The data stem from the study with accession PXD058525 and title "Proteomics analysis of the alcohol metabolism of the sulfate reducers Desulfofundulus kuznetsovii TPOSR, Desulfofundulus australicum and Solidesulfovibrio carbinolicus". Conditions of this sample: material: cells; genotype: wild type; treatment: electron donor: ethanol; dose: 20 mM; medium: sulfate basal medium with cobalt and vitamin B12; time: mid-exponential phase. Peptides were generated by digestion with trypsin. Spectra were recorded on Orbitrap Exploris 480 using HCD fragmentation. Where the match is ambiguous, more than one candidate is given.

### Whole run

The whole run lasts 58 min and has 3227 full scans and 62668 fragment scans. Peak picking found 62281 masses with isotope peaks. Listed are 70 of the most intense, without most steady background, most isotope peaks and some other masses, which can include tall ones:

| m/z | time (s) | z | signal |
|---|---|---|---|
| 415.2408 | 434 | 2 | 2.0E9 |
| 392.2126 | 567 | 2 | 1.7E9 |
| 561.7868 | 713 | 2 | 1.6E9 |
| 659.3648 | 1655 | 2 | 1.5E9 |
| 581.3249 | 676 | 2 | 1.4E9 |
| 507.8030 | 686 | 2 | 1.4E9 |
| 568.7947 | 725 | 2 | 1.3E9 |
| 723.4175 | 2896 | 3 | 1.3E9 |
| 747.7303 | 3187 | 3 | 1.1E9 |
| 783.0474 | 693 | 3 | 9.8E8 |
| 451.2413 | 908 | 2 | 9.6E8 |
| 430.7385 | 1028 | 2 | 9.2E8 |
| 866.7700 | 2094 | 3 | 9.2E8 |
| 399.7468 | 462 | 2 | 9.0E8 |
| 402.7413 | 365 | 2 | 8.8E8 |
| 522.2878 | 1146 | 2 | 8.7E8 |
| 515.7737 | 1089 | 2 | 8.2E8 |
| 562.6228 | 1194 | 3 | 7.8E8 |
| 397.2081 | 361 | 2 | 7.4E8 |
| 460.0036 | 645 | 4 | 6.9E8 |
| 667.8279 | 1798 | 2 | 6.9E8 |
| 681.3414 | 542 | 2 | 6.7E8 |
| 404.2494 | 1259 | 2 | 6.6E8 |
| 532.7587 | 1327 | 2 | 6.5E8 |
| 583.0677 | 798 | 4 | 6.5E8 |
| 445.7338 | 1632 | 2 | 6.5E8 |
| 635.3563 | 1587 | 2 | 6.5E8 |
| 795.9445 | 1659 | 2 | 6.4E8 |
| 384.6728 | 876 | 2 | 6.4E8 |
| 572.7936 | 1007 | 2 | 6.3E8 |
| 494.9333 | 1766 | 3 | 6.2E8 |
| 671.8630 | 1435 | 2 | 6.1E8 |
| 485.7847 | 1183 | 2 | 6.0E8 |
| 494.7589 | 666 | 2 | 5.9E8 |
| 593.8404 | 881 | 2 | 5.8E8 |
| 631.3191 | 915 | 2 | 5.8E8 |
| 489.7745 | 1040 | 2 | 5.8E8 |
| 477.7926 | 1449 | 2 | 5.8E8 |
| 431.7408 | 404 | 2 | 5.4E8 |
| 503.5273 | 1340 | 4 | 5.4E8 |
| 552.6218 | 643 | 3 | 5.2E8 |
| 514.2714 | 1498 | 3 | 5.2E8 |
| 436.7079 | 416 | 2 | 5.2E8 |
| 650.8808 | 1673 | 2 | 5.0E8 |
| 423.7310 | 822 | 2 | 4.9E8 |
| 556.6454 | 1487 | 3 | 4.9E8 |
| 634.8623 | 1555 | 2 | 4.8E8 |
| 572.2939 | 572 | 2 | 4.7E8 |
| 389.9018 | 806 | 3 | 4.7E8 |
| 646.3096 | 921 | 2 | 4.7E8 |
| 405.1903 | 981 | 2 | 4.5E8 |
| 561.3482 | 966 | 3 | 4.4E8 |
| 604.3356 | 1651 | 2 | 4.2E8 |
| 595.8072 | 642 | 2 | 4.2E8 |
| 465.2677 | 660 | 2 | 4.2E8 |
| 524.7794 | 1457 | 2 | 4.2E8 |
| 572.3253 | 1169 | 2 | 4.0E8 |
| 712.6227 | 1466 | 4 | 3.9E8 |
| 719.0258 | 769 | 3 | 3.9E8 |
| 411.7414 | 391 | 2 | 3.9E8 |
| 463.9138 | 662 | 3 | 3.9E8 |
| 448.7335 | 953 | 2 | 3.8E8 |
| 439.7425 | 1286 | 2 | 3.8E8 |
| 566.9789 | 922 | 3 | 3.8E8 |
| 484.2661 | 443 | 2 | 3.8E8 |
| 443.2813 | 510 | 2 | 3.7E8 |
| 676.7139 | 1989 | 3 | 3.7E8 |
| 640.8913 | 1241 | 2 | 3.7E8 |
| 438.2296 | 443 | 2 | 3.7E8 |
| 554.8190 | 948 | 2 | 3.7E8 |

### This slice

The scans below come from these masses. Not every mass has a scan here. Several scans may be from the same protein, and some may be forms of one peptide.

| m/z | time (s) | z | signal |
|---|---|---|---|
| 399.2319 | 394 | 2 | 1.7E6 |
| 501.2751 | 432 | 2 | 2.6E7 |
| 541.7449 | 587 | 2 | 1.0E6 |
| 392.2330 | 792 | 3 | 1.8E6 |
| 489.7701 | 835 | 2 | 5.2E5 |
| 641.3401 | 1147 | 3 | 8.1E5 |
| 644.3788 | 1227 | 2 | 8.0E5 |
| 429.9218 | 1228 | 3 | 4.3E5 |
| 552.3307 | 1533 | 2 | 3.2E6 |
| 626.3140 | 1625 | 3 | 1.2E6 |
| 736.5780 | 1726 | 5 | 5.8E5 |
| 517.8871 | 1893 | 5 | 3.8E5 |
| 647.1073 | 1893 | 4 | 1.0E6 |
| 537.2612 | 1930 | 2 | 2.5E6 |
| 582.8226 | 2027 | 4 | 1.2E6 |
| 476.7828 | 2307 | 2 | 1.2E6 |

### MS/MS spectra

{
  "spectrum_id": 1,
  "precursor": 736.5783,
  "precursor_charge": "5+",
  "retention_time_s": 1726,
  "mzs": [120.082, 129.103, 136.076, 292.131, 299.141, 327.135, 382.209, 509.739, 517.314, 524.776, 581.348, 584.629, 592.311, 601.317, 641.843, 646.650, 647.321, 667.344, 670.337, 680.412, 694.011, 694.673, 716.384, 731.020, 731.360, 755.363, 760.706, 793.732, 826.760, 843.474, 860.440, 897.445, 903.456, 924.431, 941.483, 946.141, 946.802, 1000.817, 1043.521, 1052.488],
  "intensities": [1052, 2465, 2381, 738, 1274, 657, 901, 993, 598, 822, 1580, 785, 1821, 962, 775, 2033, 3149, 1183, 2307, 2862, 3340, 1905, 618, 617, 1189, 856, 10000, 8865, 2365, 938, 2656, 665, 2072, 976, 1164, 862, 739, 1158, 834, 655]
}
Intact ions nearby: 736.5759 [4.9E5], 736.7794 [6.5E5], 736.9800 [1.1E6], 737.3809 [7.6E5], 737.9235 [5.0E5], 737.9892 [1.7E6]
Fragment annotation: 382.209 y6++, 524.776 y9++, 667.344 y11++, 584.629 y15+++, 646.650 y17+++, 670.337 y18+++, 694.011 y19+++, 760.706 y21+++, 793.732 y22+++, 826.760 y23+++, 860.440 y24+++, 903.456 y25+++, 946.141 y26+++, 581.348 b6, 680.412 b7, 843.474 b8, 601.317 b11++, 592.311 b11-H2O++, 641.843 b12-H2O++, 292.131 int YQ, 120.082 immonium F, 136.076 immonium Y
Plausible peptides:
1. AGKPQVVYQETVVAEAAGEGVFDRELGDRTHHGR: good
Protein: Elongation factor G (fusA, A0A4P6HLY1, Solidesulfovibrio carbinolicus)

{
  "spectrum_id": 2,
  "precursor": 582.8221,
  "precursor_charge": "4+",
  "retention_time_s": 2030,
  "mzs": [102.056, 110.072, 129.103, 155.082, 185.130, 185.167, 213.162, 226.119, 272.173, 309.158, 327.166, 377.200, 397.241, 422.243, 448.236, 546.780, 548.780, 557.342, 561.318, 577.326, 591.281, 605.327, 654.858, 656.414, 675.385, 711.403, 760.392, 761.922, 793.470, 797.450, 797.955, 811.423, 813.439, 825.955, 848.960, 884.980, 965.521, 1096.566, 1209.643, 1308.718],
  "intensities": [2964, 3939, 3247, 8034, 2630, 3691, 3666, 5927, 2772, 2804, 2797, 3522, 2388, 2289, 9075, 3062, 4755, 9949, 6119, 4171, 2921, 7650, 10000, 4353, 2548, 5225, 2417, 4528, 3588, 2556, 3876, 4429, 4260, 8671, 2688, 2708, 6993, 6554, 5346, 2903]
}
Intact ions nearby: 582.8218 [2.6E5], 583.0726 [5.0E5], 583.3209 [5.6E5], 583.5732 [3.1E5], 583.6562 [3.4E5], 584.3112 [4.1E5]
Fragment annotation: 377.200 y3, 448.236 y4, 561.318 y5, 185.130 b2, 675.385 b13++, 813.439 b15++, 848.960 b16++, 102.056 immonium E
Plausible peptides:
1. IAVVNKLDRPGADFEAALAAMR: good
Protein: Elongation factor G (fusA, A0A4P6HLY1, Solidesulfovibrio carbinolicus)

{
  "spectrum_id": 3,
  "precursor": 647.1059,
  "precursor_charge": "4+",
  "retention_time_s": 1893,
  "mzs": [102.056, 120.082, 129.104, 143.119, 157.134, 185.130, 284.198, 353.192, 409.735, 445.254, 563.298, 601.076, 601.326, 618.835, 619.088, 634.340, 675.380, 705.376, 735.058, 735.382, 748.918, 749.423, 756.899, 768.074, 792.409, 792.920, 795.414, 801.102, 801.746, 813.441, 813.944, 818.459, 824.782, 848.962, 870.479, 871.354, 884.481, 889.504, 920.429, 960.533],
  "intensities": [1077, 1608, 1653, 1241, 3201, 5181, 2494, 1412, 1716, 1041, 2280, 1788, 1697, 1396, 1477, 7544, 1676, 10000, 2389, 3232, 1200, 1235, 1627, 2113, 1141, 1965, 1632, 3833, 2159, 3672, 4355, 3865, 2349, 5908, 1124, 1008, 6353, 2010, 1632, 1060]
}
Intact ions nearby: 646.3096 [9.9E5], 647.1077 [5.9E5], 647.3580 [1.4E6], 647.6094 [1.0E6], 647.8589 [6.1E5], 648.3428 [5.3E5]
Relative to scan 2, this peptide measures about 257.14 Da heavier. Recurring here: that scan's b2, b13++, b15++ and b16++. Moved by the same mass: that scan's y3 to 634.340 (y5 here), y4 to 705.376 (y6 here), y5 to 818.459 (y7 here).
Fragment annotation: 563.298 y4, 634.340 y5, 705.376 y6, 353.192 y6++, 818.459 y7, 409.735 y7++, 889.504 y8, 445.254 y8++, 960.533 y9, 618.835 y11++, 735.058 y20+++, 768.074 y21+++, 801.102 y22+++, 601.076 y22++++, 824.782 y23+++, 185.130 b2, 284.198 b3, 675.380 b13++, 748.918 b14++, 813.441 b15++, 848.962 b16++, 884.481 b17++, 129.104 y1-H2O, 157.134 a2, 102.056 immonium E, 120.082 immonium F, 601.326 y22++++ isotope, 749.423 b14++ isotope, 813.944 b15++ isotope
Plausible peptides:
1. IAVVNKLDRPGADFEAALAAMREK: firm
Protein: Elongation factor G (fusA, A0A4P6HLY1, Solidesulfovibrio carbinolicus)

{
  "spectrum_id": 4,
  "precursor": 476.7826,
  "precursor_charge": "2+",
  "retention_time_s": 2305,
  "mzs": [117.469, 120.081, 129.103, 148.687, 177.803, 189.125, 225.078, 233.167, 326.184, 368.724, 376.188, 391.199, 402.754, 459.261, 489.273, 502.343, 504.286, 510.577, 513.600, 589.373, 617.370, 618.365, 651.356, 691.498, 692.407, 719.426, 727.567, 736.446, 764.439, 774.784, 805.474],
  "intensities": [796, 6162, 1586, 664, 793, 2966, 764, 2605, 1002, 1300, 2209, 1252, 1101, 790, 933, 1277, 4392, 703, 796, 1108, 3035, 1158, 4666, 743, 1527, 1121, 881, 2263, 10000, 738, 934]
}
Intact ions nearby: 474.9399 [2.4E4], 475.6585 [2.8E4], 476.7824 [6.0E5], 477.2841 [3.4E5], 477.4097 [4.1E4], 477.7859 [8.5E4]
Fragment annotation: 189.125 y2, 692.407 y6, 805.474 y7, 651.356 b5, 326.184 b5++, 764.439 b6, 233.167 a2, 736.446 a6, 376.188 int FDL, 391.199 int KFD, 489.273 int FDLL, 504.286 int LKFD, 120.081 immonium F
Plausible peptides:
1. FLKFDLLG: firm
Protein: Elongation factor G (fusA, A0A4P6HLY1, Solidesulfovibrio carbinolicus)

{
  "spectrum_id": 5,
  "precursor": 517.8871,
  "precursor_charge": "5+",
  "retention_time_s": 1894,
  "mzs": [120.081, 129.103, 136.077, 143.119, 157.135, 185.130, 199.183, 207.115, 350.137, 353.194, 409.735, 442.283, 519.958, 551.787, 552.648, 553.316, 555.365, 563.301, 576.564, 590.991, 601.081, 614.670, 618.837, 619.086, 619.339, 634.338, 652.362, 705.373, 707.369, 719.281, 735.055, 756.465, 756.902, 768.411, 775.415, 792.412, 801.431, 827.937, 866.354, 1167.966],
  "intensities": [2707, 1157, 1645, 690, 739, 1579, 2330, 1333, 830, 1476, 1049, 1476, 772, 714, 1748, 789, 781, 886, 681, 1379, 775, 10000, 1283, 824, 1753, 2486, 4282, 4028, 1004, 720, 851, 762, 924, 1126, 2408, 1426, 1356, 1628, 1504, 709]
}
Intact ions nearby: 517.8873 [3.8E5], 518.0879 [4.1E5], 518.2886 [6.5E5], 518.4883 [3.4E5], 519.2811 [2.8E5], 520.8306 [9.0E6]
Same neutral mass as scan 3, in a different charge state and at about the same time. The peaks in common include scan 3's b2, y4, y5, y6, y6++, y7++ and y20+++.
Fragment annotation: 563.301 y4, 634.338 y5, 705.373 y6, 353.194 y6++, 409.735 y7++, 735.055 y20+++, 185.130 b2, 129.103 y1-H2O, 801.431 y7-NH3, 157.135 a2, 120.081 immonium F
Plausible peptides:
1. IAVVNKLDRPGADFEAALAAMREK: good
Protein: Elongation factor G (fusA, A0A4P6HLY1, Solidesulfovibrio carbinolicus)

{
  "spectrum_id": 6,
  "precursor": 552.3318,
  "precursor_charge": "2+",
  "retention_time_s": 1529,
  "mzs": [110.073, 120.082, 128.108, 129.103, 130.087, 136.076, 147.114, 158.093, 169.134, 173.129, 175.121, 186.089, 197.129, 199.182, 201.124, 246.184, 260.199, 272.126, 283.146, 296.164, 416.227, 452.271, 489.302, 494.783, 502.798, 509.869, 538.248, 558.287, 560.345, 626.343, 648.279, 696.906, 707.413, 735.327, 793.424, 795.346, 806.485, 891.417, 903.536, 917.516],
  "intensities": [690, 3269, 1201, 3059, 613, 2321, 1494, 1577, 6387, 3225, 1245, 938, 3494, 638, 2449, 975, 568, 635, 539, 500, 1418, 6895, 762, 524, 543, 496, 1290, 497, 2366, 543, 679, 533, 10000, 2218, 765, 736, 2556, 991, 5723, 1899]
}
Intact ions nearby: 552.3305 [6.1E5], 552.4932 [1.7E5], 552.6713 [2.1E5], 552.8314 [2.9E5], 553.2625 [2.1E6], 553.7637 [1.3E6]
Fragment annotation: 147.114 y1, 260.199 y2, 489.302 y5, 560.345 y6, 707.413 y7, 806.485 y8, 903.536 y9, 452.271 y9++, 502.798 y10++, 201.124 b2, 129.103 y1-H2O, 130.087 y1-NH3, 173.129 a2, 169.134 int PV-CO, 197.129 int PV, 120.082 immonium F
Plausible peptides:
1. VTPVFAASALK: firm
Protein: Elongation factor G (fusA, A0A4P6HLY1, Solidesulfovibrio carbinolicus)

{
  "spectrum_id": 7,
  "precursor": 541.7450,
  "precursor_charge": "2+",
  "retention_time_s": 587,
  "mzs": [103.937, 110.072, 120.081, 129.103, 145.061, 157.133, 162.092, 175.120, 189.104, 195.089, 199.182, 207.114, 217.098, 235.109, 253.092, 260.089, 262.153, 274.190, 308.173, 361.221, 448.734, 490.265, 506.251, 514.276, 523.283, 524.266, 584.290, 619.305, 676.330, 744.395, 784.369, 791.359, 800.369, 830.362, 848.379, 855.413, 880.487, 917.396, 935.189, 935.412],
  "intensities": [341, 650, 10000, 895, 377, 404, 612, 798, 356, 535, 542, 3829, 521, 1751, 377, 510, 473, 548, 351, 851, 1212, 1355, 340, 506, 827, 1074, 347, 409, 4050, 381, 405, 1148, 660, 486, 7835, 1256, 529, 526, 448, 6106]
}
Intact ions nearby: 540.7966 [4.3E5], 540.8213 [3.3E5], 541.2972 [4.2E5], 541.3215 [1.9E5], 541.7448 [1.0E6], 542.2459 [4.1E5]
Fragment annotation: 175.120 y1, 262.153 y2, 361.221 y3, 490.265 y4, 619.305 y5, 676.330 y6, 791.359 y7, 848.379 y8, 935.412 y9, 235.109 b2, 830.362 y8-H2O, 917.396 y9-H2O, 217.098 b2-H2O, 207.114 a2, 145.061 int SG, 260.089 int SGD, 120.081 immonium F
Plausible peptides:
1. FSGDGEEVSR: firm
Protein: Elongation factor G (fusA, A0A4P6HLY1, Solidesulfovibrio carbinolicus)

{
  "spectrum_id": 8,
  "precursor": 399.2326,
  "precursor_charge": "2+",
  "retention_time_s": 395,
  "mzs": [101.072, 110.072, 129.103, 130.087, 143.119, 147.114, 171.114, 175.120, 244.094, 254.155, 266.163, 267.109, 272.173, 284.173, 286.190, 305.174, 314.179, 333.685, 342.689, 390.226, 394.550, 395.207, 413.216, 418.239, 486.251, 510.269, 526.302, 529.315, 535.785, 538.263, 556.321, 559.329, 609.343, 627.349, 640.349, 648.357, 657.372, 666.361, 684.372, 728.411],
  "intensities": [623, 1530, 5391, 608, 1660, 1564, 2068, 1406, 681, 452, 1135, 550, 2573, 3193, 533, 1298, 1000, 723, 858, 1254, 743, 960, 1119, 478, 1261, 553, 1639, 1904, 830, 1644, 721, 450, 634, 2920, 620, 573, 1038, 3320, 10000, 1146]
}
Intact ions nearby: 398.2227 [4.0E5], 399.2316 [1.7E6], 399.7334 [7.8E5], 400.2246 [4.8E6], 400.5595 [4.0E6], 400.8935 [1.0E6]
Fragment annotation: 147.114 y1, 284.173 y2, 413.216 y3, 526.302 y4, 627.349 y5, 314.179 y5++, 684.372 y6, 342.689 y6++, 171.114 b2, 129.103 y1-H2O, 130.087 y1-NH3, 266.163 y2-H2O, 395.207 y3-H2O, 609.343 y5-H2O, 305.174 y5-H2O++, 666.361 y6-H2O, 333.685 y6-H2O++, 254.155 b3-H2O, 143.119 a2, 390.226 precursor-H2O++, 267.109 int EH, 110.072 immonium H
Plausible peptides:
1. LGTLEHK: firm
Protein: Elongation factor G (fusA, A0A4P6HLY1, Solidesulfovibrio carbinolicus)

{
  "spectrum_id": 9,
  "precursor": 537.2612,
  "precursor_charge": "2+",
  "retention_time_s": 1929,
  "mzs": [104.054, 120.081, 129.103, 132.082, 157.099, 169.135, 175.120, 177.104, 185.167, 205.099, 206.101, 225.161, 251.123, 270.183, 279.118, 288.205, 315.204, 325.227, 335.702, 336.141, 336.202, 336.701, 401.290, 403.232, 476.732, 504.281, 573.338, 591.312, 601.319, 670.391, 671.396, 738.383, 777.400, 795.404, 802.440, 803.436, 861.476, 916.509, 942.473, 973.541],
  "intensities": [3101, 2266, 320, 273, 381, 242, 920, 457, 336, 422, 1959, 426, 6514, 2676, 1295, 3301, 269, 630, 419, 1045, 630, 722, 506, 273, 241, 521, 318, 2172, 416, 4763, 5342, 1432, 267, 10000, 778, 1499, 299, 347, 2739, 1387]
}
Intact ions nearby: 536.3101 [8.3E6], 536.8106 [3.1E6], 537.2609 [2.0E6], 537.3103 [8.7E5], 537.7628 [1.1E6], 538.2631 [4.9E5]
Fragment annotation: 175.120 y1, 288.205 y2, 403.232 y3, 504.281 y4, 591.312 y5, 738.383 y6, 795.404 y7, 942.473 y8, 279.118 b2, 336.141 b3, 777.400 y7-H2O, 251.123 a2, 177.104 int FG-CO, 205.099 int FG, 104.054 immonium M, 120.081 immonium F
Plausible peptides:
1. MFGFSTDLR: firm
Protein: Elongation factor G (fusA, A0A4P6HLY1, Solidesulfovibrio carbinolicus)
Probable co-eluting peptide: VGLMPGDLLR (2+), giving 157.099 b2, 270.183 b3, 401.290 y3, 573.338 y5, 670.391 y6

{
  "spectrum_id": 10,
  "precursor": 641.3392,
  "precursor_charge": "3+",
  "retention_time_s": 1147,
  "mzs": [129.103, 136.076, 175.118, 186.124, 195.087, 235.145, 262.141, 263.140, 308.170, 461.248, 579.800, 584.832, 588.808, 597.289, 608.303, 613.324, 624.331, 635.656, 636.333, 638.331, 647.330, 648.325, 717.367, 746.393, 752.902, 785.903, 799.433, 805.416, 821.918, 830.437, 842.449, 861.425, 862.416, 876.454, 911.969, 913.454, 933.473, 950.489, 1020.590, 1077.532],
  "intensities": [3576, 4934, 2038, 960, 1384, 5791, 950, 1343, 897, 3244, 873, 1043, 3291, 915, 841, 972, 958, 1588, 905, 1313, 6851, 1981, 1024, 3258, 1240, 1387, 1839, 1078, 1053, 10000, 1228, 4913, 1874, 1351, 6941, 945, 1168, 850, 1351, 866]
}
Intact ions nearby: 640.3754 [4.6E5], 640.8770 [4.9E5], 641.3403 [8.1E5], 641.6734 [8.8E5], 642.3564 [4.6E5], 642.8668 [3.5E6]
Fragment annotation: 175.118 y1, 461.248 y4, 647.330 y5, 746.393 y6, 861.425 y7, 830.437 y15++, 911.969 y16++, 263.140 b2, 805.416 b7, 876.454 b8, 933.473 b9, 588.808 b11++, 638.331 b12++, 821.918 y15-NH3++, 579.800 b11-H2O++, 235.145 a2, 635.656 precursor-NH3+++, 186.124 int GK, 136.076 immonium Y
Plausible peptides:
1. VYSGRLEAGKDVWNATR: firm
Protein: Elongation factor G (fusA, A0A4P6HLY1, Solidesulfovibrio carbinolicus)

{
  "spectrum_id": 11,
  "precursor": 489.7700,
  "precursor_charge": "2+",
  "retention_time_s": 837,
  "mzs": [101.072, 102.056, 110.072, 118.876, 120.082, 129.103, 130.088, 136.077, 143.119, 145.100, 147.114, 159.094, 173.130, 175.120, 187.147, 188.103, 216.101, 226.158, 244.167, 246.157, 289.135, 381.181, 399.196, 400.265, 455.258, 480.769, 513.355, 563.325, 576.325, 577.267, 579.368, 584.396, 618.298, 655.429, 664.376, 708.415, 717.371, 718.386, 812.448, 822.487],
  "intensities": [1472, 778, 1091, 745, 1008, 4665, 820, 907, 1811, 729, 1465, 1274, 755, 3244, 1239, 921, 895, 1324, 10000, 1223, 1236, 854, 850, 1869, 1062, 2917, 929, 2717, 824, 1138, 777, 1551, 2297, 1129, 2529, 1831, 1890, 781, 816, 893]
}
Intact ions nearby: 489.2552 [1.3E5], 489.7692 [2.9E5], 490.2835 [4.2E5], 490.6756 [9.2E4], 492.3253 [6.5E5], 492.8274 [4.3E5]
Fragment annotation: 147.114 y1, 244.167 y2, 400.265 y4, 563.325 y5, 664.376 y6, 216.101 b2, 129.103 y1-H2O, 130.088 y1-NH3, 226.158 y2-H2O, 399.196 b4-NH3, 618.298 b6-H2O, 717.371 b7-H2O, 101.072 a1, 188.103 a2, 480.769 precursor-H2O++, 136.077 immonium Y
Plausible peptides:
1. QSVTYGVPK: good
Protein: Elongation factor G (fusA, A0A4P6HLY1, Solidesulfovibrio carbinolicus)

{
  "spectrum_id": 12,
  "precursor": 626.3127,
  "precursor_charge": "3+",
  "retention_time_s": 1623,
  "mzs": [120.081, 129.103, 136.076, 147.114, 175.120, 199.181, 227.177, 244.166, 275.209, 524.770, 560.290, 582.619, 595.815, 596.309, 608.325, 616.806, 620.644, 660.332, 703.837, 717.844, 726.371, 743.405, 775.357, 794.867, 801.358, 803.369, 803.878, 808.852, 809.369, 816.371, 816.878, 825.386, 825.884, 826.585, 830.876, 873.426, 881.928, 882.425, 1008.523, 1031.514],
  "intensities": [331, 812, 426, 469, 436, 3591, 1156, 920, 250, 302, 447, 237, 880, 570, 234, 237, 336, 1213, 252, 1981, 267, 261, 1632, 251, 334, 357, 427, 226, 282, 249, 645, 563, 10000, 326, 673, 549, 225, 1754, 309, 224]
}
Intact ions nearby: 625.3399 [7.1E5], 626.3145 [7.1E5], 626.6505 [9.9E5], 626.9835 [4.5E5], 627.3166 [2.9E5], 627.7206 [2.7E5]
Fragment annotation: 175.120 y1, 743.405 y5, 524.770 y8++, 560.290 y9++, 595.815 y10++, 660.332 y11++, 717.844 y12++, 775.357 y13++, 825.884 y14++, 882.425 y15++, 227.177 b2, 726.371 y5-NH3, 1031.514 y8-NH3, 816.878 y14-H2O++, 873.426 y15-H2O++, 199.181 a2, 620.644 precursor-NH3+++, 136.076 immonium Y
Plausible peptides:
1. LLTDDEAAYAAPWRER: firm
Protein: Elongation factor G (fusA, A0A4P6HLY1, Solidesulfovibrio carbinolicus)

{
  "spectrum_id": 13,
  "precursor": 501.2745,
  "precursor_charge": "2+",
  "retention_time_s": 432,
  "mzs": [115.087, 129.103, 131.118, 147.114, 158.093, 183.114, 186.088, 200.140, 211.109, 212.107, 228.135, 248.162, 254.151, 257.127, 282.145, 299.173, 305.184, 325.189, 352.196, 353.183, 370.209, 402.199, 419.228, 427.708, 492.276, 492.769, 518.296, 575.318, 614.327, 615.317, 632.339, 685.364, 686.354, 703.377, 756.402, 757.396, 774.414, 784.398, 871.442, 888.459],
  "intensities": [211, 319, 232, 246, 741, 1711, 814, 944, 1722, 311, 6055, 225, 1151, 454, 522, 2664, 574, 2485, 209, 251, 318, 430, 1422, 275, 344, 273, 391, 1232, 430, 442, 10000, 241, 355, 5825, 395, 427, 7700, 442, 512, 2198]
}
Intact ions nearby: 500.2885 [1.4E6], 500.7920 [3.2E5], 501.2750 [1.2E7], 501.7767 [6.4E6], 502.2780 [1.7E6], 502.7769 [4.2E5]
Fragment annotation: 147.114 y1, 248.162 y2, 305.184 y3, 419.228 y4, 518.296 y5, 575.318 y6, 632.339 y7, 703.377 y8, 352.196 y8++, 774.414 y9, 888.459 y10, 228.135 b2, 299.173 b3, 370.209 b4, 129.103 y1-H2O, 402.199 y4-NH3, 614.327 y7-H2O, 615.317 y7-NH3, 685.364 y8-H2O, 686.354 y8-NH3, 756.402 y9-H2O, 211.109 b2-NH3, 282.145 b3-NH3, 353.183 b4-NH3, 200.140 a2, 158.093 int NA-CO, 186.088 int NA, 257.127 int NAA
Plausible peptides:
1. LNAAGGVNGTK: firm
Protein: Branched-chain amino acid ABC transporter substrate-binding protein (C3Y92_17535, A0A4P6HNW2, Solidesulfovibrio carbinolicus)

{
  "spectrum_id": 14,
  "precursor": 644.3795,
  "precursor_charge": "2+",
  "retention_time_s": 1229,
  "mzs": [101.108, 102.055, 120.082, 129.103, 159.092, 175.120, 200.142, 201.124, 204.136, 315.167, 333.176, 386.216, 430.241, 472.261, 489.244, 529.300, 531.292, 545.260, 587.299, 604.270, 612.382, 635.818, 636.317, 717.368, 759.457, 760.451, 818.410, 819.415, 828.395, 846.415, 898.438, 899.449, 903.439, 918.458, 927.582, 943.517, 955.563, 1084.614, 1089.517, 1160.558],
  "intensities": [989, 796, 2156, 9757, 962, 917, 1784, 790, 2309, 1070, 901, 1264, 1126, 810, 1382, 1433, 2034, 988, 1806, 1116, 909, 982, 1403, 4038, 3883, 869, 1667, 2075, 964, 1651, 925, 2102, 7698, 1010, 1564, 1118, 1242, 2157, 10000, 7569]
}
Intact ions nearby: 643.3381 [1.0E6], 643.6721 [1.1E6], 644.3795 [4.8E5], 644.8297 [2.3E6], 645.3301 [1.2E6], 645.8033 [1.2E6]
Fragment annotation: 204.136 y2, 333.176 y3, 529.300 y5, 612.382 b6, 759.457 b7, 955.563 b9, 1084.614 b10, 129.103 y1-H2O, 315.167 y3-H2O, 927.582 a9, 101.108 immonium K, 102.055 immonium E, 120.082 immonium F
Plausible peptides:
1. VRVTGVFPVEGK: good
Protein: Elongation factor G (fusA, A0A4P6HLY1, Solidesulfovibrio carbinolicus)
Probable co-eluting peptide: KAWGEWTASRP (2+), giving 386.216 b3, 430.241 y4, 717.368 y6, 846.415 y7, 1089.517 y9

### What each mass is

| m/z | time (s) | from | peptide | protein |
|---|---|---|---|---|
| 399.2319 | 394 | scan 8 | LGTLEHK | fusA |
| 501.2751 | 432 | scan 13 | LNAAGGVNGTK | Branched-chain amino acid ABC transporter substrate-binding protein (A0A4P6HNW2) |
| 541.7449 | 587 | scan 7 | FSGDGEEVSR | fusA |
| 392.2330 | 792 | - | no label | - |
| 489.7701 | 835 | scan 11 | QSVTYGVPK | fusA |
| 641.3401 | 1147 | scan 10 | VYSGRLEAGKDVWNATR | fusA |
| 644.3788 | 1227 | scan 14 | VRVTGVFPVEGK | fusA |
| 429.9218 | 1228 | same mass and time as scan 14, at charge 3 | VRVTGVFPVEGK | fusA |
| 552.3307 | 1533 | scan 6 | VTPVFAASALK | fusA |
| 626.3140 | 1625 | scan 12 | LLTDDEAAYAAPWRER | fusA |
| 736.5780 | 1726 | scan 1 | AGKPQVVYQETVVAEAAGEGVFDRELGDRTHHGR | fusA |
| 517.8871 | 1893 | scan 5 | IAVVNKLDRPGADFEAALAAMREK | fusA |
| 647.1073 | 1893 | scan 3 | IAVVNKLDRPGADFEAALAAMREK | fusA |
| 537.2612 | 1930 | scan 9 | MFGFSTDLR | fusA |
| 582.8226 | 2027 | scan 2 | IAVVNKLDRPGADFEAALAAMR | fusA |
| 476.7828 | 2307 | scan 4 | FLKFDLLG | fusA |

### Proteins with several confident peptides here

- Scans 1, 2, 3, 4, 5, 6, 7, 8, 9, 10, 11, 12 and 14: 12 peptides of Elongation factor G (fusA, A0A4P6HLY1, Solidesulfovibrio carbinolicus). These scans cover residues 127-159, 191-200, 202-217, 250-267, 332-348, 477-510, 566-577, 653-661 and 674-681 of its 681 residues.